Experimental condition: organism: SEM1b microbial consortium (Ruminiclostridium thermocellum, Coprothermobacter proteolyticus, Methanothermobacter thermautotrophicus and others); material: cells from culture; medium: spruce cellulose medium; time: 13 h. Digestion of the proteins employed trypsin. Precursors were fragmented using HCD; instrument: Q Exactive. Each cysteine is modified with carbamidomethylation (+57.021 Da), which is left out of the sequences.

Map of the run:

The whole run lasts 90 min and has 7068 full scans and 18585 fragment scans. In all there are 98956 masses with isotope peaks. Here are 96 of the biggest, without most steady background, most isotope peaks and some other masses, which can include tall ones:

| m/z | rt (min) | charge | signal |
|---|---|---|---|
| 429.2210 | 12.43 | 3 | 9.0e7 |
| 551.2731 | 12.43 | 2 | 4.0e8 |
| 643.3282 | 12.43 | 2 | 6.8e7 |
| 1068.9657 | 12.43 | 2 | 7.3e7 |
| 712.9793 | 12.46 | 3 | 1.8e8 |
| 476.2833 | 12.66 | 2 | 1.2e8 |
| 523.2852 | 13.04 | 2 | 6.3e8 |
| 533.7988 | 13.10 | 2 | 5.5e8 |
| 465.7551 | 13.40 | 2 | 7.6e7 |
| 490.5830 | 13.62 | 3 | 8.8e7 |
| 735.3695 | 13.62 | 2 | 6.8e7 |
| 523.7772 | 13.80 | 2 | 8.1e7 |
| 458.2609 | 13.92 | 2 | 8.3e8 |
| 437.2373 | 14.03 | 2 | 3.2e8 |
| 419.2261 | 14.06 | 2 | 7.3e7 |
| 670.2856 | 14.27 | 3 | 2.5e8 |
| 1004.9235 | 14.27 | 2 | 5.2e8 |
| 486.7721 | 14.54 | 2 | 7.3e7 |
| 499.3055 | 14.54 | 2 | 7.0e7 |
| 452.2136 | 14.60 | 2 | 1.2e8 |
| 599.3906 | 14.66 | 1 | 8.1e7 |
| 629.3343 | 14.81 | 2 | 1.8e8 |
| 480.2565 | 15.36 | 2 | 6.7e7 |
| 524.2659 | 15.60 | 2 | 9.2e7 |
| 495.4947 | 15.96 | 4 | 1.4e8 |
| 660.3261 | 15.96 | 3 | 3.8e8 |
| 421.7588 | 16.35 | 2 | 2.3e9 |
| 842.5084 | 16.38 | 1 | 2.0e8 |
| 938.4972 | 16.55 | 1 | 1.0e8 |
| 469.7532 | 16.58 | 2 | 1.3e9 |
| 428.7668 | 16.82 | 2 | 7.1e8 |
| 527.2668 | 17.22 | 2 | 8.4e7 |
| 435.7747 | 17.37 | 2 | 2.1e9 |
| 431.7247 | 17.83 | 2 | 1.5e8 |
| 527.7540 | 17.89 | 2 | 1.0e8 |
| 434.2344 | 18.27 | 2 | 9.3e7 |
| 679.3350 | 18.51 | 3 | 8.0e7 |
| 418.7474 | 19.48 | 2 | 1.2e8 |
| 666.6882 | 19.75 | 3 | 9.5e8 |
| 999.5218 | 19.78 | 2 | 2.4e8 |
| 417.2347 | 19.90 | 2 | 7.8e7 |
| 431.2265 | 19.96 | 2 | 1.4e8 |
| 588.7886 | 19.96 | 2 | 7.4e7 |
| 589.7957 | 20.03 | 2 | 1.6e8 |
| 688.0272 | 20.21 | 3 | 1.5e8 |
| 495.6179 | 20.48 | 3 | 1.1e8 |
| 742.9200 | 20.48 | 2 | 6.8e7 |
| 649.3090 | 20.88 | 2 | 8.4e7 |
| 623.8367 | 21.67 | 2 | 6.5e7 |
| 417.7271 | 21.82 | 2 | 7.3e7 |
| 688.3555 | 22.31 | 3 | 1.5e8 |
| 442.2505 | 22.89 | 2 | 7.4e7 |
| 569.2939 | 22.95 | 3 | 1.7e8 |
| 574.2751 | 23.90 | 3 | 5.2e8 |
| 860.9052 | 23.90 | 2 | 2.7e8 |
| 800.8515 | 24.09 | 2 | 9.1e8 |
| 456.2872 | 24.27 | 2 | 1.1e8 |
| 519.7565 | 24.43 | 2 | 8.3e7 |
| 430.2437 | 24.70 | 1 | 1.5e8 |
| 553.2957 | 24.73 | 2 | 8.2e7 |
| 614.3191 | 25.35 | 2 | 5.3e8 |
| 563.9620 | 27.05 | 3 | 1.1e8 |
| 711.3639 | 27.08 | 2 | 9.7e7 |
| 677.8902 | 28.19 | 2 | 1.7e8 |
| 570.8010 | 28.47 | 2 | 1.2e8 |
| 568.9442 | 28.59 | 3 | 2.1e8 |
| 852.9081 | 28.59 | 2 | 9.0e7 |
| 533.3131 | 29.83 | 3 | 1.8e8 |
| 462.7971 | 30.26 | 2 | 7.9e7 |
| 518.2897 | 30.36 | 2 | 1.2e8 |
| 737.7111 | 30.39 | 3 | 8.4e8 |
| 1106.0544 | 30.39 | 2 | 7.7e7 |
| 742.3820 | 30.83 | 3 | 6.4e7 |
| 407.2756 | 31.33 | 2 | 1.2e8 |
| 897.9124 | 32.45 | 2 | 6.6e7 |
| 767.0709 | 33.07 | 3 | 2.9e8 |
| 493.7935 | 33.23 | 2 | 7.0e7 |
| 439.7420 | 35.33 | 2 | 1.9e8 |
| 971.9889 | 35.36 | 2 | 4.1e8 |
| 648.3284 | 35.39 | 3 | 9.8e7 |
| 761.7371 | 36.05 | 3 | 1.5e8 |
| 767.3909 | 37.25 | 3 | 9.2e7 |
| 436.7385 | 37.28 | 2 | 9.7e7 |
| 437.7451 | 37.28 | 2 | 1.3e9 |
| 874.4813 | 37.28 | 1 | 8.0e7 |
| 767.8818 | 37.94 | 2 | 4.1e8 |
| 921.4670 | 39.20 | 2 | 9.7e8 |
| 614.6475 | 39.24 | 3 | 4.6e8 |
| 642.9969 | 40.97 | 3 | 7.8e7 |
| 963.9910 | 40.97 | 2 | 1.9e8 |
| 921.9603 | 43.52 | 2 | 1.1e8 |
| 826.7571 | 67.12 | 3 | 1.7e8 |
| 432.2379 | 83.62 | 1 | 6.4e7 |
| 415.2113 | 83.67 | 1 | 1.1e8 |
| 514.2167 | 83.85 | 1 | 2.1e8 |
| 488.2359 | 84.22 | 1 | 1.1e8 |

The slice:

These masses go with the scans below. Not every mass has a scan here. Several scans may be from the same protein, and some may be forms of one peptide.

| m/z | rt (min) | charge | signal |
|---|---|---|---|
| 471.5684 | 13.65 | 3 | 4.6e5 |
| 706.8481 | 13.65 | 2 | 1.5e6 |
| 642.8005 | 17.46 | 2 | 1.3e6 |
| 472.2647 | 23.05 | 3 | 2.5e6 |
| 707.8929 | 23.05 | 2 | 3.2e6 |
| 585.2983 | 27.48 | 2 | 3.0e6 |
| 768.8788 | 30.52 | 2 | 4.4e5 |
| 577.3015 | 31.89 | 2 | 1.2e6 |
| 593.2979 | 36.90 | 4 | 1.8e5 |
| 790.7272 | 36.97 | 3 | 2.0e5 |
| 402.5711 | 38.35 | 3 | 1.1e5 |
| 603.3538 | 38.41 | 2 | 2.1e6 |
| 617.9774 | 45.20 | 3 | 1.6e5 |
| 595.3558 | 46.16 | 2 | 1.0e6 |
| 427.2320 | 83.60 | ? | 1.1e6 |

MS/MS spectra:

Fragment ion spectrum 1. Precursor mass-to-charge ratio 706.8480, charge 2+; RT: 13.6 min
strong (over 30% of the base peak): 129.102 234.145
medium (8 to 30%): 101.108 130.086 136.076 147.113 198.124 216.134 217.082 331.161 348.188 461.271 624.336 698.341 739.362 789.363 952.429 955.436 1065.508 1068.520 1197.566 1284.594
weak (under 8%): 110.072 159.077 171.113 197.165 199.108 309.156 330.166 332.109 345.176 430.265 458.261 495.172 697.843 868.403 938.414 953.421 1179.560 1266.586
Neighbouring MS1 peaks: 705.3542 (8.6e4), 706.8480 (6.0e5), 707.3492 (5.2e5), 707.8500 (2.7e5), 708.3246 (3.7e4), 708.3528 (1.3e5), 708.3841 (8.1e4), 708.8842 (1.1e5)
ID: KSELSEDYLNSK
Reliability: 99%
Could also be: nothing close
Source protein: Nitroreductase (Cthe_3037, A3DJV4, Acetivibrio thermocellus)
Labelled peaks: 147.113 (y1+), 234.145 (y2+), 348.188 (y3+), 461.271 (y4+), 624.336 (y5+), 739.362 (y6+), 868.403 (y7+), 955.436 (y8+), 1068.520 (y9+), 1197.566 (y10+), 1284.594 (y11+), 216.134 (b2+), 345.176 (b3+), 458.261 (b4+), 789.363 (b7+), 952.429 (b8+), 1065.508 (b9+), 1179.560 (b10+), 1266.586 (b11+), 129.102 (y1-H2O+), 130.086 (y1-NH3+), 331.161 (y3-NH3+), 938.414 (y8-NH3+), 198.124 (b2-H2O+), 199.108 (b2-NH3+), 101.108 (a1+), 430.265 (a4+), 697.843 (prec-H2O++), 698.341 (prec-NH3++), 217.082 (int. SE), 330.166 (int. SEL), 332.109 (int. SED), 495.172 (int. SEDY), 136.076 (immonium Y)

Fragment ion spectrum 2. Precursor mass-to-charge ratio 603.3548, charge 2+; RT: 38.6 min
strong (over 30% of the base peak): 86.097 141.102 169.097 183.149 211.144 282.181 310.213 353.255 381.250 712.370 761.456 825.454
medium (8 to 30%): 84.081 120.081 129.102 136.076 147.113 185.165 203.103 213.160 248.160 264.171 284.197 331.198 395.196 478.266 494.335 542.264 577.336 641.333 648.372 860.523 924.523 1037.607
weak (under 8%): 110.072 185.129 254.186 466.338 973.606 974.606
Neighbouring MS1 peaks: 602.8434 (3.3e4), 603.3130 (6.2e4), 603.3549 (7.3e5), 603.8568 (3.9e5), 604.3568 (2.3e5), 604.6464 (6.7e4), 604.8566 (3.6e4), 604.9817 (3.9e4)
ID: APLVIAVFM[+15.9949]TK
Reliability: 99%
Could also be: nothing close
Source protein: Nitroreductase (Cthe_3037, A3DJV4, Acetivibrio thermocellus)
Labelled peaks: 147.113 (y1+), 248.160 (y2+), 395.196 (y3+), 542.264 (y4+), 641.333 (y5+), 712.370 (y6+), 825.454 (y7+), 924.523 (y8+), 1037.607 (y9+), 169.097 (b2+), 282.181 (b3+), 381.250 (b4+), 494.335 (b5+), 129.102 (y1-H2O+), 331.198 (y3-CH4SO+), 478.266 (y4-CH4SO+), 577.336 (y5-CH4SO+), 648.372 (y6-CH4SO+), 761.456 (y7-CH4SO+), 860.523 (y8-CH4SO+), 973.606 (y9-CH4SO+), 264.171 (b3-H2O+), 141.102 (a2+), 254.186 (a3+), 353.255 (a4+), 466.338 (a5+), 183.149 (int. PL-CO), 185.129 (int. IA), 185.165 (int. LV-CO), 211.144 (int. PL), 213.160 (int. LV), 284.197 (int. VIA), 310.213 (int. PLV), 84.081 (immonium K-NH3), 86.097 (immonium L/I), 120.081 (immonium F), 974.606 (y9-CH4SO+ M+1)

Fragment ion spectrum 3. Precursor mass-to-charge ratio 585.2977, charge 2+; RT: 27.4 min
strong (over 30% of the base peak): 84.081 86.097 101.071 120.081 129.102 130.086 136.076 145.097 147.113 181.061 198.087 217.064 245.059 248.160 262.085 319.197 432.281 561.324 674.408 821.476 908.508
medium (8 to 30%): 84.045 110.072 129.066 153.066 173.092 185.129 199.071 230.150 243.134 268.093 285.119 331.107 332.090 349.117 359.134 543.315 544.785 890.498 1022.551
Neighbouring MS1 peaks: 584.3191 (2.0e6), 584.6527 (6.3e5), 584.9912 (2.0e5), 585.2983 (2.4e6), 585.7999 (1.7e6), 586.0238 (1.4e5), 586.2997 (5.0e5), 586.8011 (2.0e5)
ID: M[+15.9949]NSFLELATK
Reliability: 99%
Could also be: nothing close
Source protein: Nitroreductase (Cthe_3037, A3DJV4, Acetivibrio thermocellus)
Labelled peaks: 147.113 (y1+), 248.160 (y2+), 319.197 (y3+), 432.281 (y4+), 561.324 (y5+), 674.408 (y6+), 821.476 (y7+), 908.508 (y8+), 1022.551 (y9+), 262.085 (b2+), 349.117 (b3+), 129.102 (y1-H2O+), 130.086 (y1-NH3+), 230.150 (y2-H2O+), 543.315 (y5-H2O+), 890.498 (y8-H2O+), 198.087 (b2-CH4SO+), 245.059 (b2-NH3+), 285.119 (b3-CH4SO+), 331.107 (b3-H2O+), 332.090 (b3-NH3+), 145.097 (int. AT-CO), 173.092 (int. AT), 185.129 (int. LA), 243.134 (int. LE), 84.045 (immonium E-H2O), 84.081 (immonium K-NH3), 86.097 (immonium L/I), 120.081 (immonium F)

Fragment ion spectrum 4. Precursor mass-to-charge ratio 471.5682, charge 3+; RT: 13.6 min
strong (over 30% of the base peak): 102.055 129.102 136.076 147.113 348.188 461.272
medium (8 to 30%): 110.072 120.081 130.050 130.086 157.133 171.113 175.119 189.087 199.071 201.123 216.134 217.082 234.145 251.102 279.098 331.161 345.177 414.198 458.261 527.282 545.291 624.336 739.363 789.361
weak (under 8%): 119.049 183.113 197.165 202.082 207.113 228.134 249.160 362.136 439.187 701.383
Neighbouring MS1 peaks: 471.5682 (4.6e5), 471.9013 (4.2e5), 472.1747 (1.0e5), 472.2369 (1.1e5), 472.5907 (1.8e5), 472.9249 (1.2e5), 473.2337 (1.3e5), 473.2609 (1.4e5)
Same neutral mass as scan 1, at another charge and at about the same time. The peaks in common include scan 1's b4+, b7+, y1+, y2+, y3+, y4+, y5+ and y6+.
ID: KSELSEDYLNSK
Reliability: 99%
Could also be: nothing close
Source protein: Nitroreductase (Cthe_3037, A3DJV4, Acetivibrio thermocellus)
Labelled peaks: 147.113 (y1+), 234.145 (y2+), 348.188 (y3+), 461.272 (y4+), 624.336 (y5+), 739.363 (y6+), 216.134 (b2+), 345.177 (b3+), 458.261 (b4+), 545.291 (b5+), 789.361 (b7+), 129.102 (y1-H2O+), 130.086 (y1-NH3+), 331.161 (y3-NH3+), 527.282 (b5-H2O+), 183.113 (int. LS-H2O), 189.087 (int. SE-CO), 199.071 (int. SE-H2O), 201.123 (int. LS), 202.082 (int. NS), 217.082 (int. SE), 228.134 (int. LN), 251.102 (int. DY-CO), 279.098 (int. DY), 102.055 (immonium E), 136.076 (immonium Y)

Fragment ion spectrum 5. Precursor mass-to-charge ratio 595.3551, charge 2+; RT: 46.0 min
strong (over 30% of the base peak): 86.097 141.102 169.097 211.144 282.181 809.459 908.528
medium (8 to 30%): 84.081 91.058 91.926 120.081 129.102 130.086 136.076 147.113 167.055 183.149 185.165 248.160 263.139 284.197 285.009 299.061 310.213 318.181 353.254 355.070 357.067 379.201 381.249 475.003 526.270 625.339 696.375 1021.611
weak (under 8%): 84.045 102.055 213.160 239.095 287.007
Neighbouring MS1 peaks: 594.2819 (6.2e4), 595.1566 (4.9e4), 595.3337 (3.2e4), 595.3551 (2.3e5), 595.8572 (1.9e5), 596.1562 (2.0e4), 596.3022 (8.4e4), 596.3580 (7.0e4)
Relative to scan 2, this peptide measures about 16.00 Da lighter. Shared peaks include scan 2's b2+, b3+, b4+, y1+ and y2+. Shifted by that mass: scan 2's y3+ to 379.201, y4+ to 526.270, y5+ to 625.339, y6+ to 696.375, y7+ to 809.459.
ID: APLVIAVFMTK
Reliability: 99%
Could also be: nothing close
Source protein: Nitroreductase (Cthe_3037, A3DJV4, Acetivibrio thermocellus)
Labelled peaks: 147.113 (y1+), 248.160 (y2+), 379.201 (y3+), 526.270 (y4+), 625.339 (y5+), 696.375 (y6+), 809.459 (y7+), 908.528 (y8+), 1021.611 (y9+), 169.097 (b2+), 282.181 (b3+), 381.249 (b4+), 129.102 (y1-H2O+), 130.086 (y1-NH3+), 141.102 (a2+), 353.254 (a4+), 183.149 (int. PL-CO), 185.165 (int. LV-CO), 211.144 (int. PL), 213.160 (int. LV), 284.197 (int. VIA), 310.213 (int. PLV), 318.181 (int. AVF), 84.081 (immonium K-NH3), 86.097 (immonium L/I), 120.081 (immonium F)

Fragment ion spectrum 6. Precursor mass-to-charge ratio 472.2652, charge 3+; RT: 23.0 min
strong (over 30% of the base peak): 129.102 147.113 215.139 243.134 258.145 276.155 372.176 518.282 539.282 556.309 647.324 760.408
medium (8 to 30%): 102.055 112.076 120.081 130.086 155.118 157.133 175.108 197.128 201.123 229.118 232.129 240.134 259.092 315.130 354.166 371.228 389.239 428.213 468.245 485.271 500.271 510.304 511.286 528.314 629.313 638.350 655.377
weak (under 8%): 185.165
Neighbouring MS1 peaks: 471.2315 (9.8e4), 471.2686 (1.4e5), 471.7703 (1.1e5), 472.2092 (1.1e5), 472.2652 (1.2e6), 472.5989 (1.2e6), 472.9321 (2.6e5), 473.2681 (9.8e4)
ID: KIENAVIEELEK
Reliability: 99%
Could also be: nothing close
Source protein: Nitroreductase (Cthe_3037, A3DJV4, Acetivibrio thermocellus)
Labelled peaks: 147.113 (y1+), 276.155 (y2+), 389.239 (y3+), 518.282 (y4+), 647.324 (y5+), 760.408 (y6+), 371.228 (b3+), 485.271 (b4+), 556.309 (b5+), 655.377 (b6+), 129.102 (y1-H2O+), 130.086 (y1-NH3+), 258.145 (y2-H2O+), 500.271 (y4-H2O+), 629.313 (y5-H2O+), 468.245 (b4-NH3+), 539.282 (b5-NH3+), 638.350 (b6-NH3+), 528.314 (a5+), 215.139 (int. IE-CO), 243.134 (int. IE), 259.092 (int. EE), 315.130 (int. ENA), 354.166 (int. IEE-H2O), 372.176 (int. IEE), 428.213 (int. IENA), 102.055 (immonium E)

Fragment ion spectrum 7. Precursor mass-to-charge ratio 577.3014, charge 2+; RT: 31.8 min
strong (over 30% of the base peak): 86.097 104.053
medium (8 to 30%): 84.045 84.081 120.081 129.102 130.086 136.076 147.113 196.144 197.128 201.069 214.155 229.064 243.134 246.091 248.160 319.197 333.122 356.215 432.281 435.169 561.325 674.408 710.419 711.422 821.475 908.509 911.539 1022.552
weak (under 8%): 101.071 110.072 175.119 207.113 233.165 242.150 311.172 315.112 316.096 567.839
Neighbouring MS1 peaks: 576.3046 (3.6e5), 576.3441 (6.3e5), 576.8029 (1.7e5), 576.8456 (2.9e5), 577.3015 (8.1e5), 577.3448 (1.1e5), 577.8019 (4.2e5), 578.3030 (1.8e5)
Against scan 3, the neutral mass is about 15.99 Da lighter. Shared peaks include scan 3's y2+, y3+, y4+, y5+, y6+, y7+, y8+ and y9+. Shifted by that mass: that scan's b2+ to 246.091, b3+ to 333.122.
ID: MNSFLELATK
Reliability: 99%
Could also be: nothing close
Source protein: Nitroreductase (Cthe_3037, A3DJV4, Acetivibrio thermocellus)
Labelled peaks: 147.113 (y1+), 248.160 (y2+), 319.197 (y3+), 432.281 (y4+), 561.325 (y5+), 674.408 (y6+), 821.475 (y7+), 908.509 (y8+), 1022.552 (y9+), 246.091 (b2+), 333.122 (b3+), 129.102 (y1-H2O+), 130.086 (y1-NH3+), 229.064 (b2-NH3+), 315.112 (b3-H2O+), 316.096 (b3-NH3+), 243.134 (int. LE), 356.215 (int. LEL), 84.045 (immonium E-H2O), 84.081 (immonium K-NH3), 86.097 (immonium L/I), 104.053 (immonium M), 120.081 (immonium F)

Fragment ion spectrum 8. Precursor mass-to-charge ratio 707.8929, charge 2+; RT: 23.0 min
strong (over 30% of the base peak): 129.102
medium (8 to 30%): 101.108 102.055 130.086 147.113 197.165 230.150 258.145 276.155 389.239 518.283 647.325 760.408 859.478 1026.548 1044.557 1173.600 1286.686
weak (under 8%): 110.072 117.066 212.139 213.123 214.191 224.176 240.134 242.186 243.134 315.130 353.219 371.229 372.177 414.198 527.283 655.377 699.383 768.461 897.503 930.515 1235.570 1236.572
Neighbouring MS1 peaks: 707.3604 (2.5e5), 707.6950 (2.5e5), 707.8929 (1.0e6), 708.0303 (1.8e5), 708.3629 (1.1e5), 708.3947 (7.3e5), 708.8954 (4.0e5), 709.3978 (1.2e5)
The same neutral mass as scan 6, at another charge and at about the same time. The peaks in common include that scan's b3+, b6+, y1+, y2+, y3+, y4+, y5+ and y6+.
ID: KIENAVIEELEK
Reliability: 99%
Could also be: nothing close
Source protein: Nitroreductase (Cthe_3037, A3DJV4, Acetivibrio thermocellus)
Labelled peaks: 147.113 (y1+), 276.155 (y2+), 389.239 (y3+), 518.283 (y4+), 647.325 (y5+), 760.408 (y6+), 859.478 (y7+), 930.515 (y8+), 1044.557 (y9+), 1173.600 (y10+), 1286.686 (y11+), 242.186 (b2+), 371.229 (b3+), 655.377 (b6+), 768.461 (b7+), 897.503 (b8+), 1026.548 (b9+), 129.102 (y1-H2O+), 130.086 (y1-NH3+), 258.145 (y2-H2O+), 224.176 (b2-H2O+), 353.219 (b3-H2O+), 101.108 (a1+), 214.191 (a2+), 699.383 (prec-NH3++), 243.134 (int. IE), 315.130 (int. ENA), 372.177 (int. IEE), 414.198 (int. ENAV), 102.055 (immonium E)

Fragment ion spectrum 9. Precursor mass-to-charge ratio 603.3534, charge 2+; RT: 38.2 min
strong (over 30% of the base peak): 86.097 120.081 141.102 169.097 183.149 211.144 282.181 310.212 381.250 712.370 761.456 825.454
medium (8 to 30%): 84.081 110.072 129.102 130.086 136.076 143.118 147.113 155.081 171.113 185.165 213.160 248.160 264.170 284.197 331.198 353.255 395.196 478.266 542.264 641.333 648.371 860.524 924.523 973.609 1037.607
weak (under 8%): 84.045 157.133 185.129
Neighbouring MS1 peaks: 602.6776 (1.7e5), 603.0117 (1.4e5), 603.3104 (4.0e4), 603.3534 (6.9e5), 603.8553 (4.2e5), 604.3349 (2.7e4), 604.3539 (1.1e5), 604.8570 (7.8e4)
The same precursor as scan 2 and at about the same time. The peaks in common include scan 2's y2+, y3+, y4+, y5+, y6+, y7+, y8+ and y9+.
ID: APLVIAVFM[+15.9949]TK
Reliability: 99%
Could also be: nothing close
Source protein: Nitroreductase (Cthe_3037, A3DJV4, Acetivibrio thermocellus)
Labelled peaks: 147.113 (y1+), 248.160 (y2+), 395.196 (y3+), 542.264 (y4+), 641.333 (y5+), 712.370 (y6+), 825.454 (y7+), 924.523 (y8+), 1037.607 (y9+), 169.097 (b2+), 282.181 (b3+), 381.250 (b4+), 129.102 (y1-H2O+), 130.086 (y1-NH3+), 331.198 (y3-CH4SO+), 478.266 (y4-CH4SO+), 648.371 (y6-CH4SO+), 761.456 (y7-CH4SO+), 860.524 (y8-CH4SO+), 973.609 (y9-CH4SO+), 264.170 (b3-H2O+), 141.102 (a2+), 353.255 (a4+), 143.118 (int. AV-CO), 157.133 (int. IA-CO), 171.113 (int. AV), 183.149 (int. PL-CO), 185.129 (int. IA), 185.165 (int. LV-CO), 211.144 (int. PL), 213.160 (int. LV), 284.197 (int. VIA), 310.212 (int. PLV), 84.081 (immonium K-NH3), 86.097 (immonium L/I), 120.081 (immonium F)

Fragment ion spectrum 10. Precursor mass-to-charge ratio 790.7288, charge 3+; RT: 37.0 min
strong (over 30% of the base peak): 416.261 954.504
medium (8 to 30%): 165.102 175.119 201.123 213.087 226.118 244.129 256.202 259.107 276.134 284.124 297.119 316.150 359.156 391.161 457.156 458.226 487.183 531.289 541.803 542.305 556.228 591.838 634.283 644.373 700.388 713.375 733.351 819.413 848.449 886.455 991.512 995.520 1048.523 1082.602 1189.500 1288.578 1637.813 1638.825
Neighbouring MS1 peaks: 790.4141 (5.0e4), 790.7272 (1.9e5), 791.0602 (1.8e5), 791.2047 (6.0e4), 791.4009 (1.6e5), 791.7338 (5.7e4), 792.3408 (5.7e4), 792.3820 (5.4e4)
ID: FQDKDVPDEDVKYFIDAAVR
Reliability: 99%
Could also be: nothing close
Source protein: Nitroreductase (Cthe_3037, A3DJV4, Acetivibrio thermocellus)
Labelled peaks: 175.119 (y1+), 416.261 (y4+), 531.289 (y5+), 644.373 (y6+), 954.504 (y8+), 1082.602 (y9+), 541.803 (y9++), 713.375 (y12++), 1637.813 (y14+), 819.413 (y14++), 276.134 (b2+), 391.161 (b3+), 634.283 (b5+), 733.351 (b6+), 1189.500 (b10+), 1288.578 (b11+), 259.107 (b2-NH3+), 213.087 (int. PD), 244.129 (int. DK), 359.156 (int. DKD), 457.156 (int. PDED), 458.226 (int. DKDV), 556.228 (int. PDEDV), 542.305 (y9++ M+1), 1638.825 (y14+ M+1)

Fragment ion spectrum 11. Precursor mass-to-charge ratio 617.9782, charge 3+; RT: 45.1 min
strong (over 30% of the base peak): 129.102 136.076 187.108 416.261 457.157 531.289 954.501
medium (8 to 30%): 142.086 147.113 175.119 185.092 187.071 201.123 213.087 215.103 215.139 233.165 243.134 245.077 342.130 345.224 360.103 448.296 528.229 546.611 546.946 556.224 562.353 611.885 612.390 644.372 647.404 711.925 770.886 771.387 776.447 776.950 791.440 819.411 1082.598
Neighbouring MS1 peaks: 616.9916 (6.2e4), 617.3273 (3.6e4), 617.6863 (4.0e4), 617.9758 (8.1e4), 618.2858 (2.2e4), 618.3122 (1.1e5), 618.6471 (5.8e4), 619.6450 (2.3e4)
Against scan 10, the neutral mass is about 518.25 Da lighter. The peaks in common include that scan's y1+, y4+, y5+, y6+, y8+, y9+ and y14++. Shifted by that mass: scan 10's b6+ to 215.103 (b2+ here).
ID: DVPDEDVKYFIDAAVR
Reliability: 99%
Could also be: nothing close
Source protein: Nitroreductase (Cthe_3037, A3DJV4, Acetivibrio thermocellus)
Labelled peaks: 175.119 (y1+), 345.224 (y3+), 416.261 (y4+), 531.289 (y5+), 644.372 (y6+), 791.440 (y7+), 954.501 (y8+), 1082.598 (y9+), 770.886 (y13++), 819.411 (y14++), 546.611 (y14+++), 215.103 (b2+), 556.224 (b5+), 187.108 (a2+), 528.229 (a5+), 185.092 (int. PD-CO), 187.071 (int. DA), 213.087 (int. PD), 245.077 (int. DE), 342.130 (int. PDE), 360.103 (int. DED), 457.157 (int. PDED), 136.076 (immonium Y), 771.387 (y13++ M+1)

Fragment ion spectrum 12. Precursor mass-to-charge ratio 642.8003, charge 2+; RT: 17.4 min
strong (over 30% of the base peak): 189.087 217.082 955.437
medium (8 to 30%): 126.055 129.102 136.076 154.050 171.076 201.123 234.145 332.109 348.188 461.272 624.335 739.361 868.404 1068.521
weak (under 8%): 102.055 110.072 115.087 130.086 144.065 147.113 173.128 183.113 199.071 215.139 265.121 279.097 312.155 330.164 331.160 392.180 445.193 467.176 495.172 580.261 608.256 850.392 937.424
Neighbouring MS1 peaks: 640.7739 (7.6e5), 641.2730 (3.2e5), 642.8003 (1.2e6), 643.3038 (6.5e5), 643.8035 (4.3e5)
Compared with scan 1, this peptide measures about 128.10 Da lighter. Shared peaks include scan 1's y2+, y3+, y4+, y5+, y6+, y7+, y8+ and y9+. Moved by the same mass: that scan's b3+ to 217.082 (b2+ here), b4+ to 330.164 (b3+ here).
ID: SELSEDYLNSK
Reliability: 99%
Could also be: nothing close
Source protein: Nitroreductase (Cthe_3037, A3DJV4, Acetivibrio thermocellus)
Labelled peaks: 147.113 (y1+), 234.145 (y2+), 348.188 (y3+), 461.272 (y4+), 624.335 (y5+), 739.361 (y6+), 868.404 (y7+), 955.437 (y8+), 1068.521 (y9+), 217.082 (b2+), 330.164 (b3+), 129.102 (y1-H2O+), 130.086 (y1-NH3+), 331.160 (y3-NH3+), 850.392 (y7-H2O+), 199.071 (b2-H2O+), 312.155 (b3-H2O+), 189.087 (a2+), 173.128 (int. LS-CO), 183.113 (int. LS-H2O), 201.123 (int. LS), 279.097 (int. DY), 332.109 (int. SED), 392.180 (int. DYL), 445.193 (int. LSED), 495.172 (int. SEDY), 102.055 (immonium E), 136.076 (immonium Y)

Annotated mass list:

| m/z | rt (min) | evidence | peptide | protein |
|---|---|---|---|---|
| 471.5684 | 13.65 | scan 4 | KSELSEDYLNSK | Nitroreductase (A3DJV4) |
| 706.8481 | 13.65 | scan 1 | KSELSEDYLNSK | Nitroreductase (A3DJV4) |
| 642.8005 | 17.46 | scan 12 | SELSEDYLNSK | Nitroreductase (A3DJV4) |
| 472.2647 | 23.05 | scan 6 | KIENAVIEELEK | Nitroreductase (A3DJV4) |
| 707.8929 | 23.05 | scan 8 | KIENAVIEELEK | Nitroreductase (A3DJV4) |
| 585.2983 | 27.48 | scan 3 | M[+15.9949]NSFLELATK | Nitroreductase (A3DJV4) |
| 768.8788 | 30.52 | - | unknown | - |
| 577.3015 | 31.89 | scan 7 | MNSFLELATK | Nitroreductase (A3DJV4) |
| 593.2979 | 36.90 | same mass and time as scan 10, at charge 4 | FQDKDVPDEDVKYFIDAAVR | Nitroreductase (A3DJV4) |
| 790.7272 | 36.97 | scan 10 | FQDKDVPDEDVKYFIDAAVR | Nitroreductase (A3DJV4) |
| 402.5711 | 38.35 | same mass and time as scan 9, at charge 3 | APLVIAVFM[+15.9949]TK | Nitroreductase (A3DJV4) |
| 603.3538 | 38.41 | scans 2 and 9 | APLVIAVFM[+15.9949]TK | Nitroreductase (A3DJV4) |
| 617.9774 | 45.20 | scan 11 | DVPDEDVKYFIDAAVR | Nitroreductase (A3DJV4) |
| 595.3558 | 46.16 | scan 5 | APLVIAVFMTK | Nitroreductase (A3DJV4) |
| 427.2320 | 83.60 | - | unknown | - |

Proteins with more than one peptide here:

- Scans 1, 2, 3, 4, 5, 6, 7, 8, 9, 10, 11 and 12: 7 peptides of Nitroreductase (Cthe_3037, A3DJV4, Acetivibrio thermocellus). These scans cover residues 1-10, 17-36, 59-70, 76-87 and 97-107 of its 212 residues.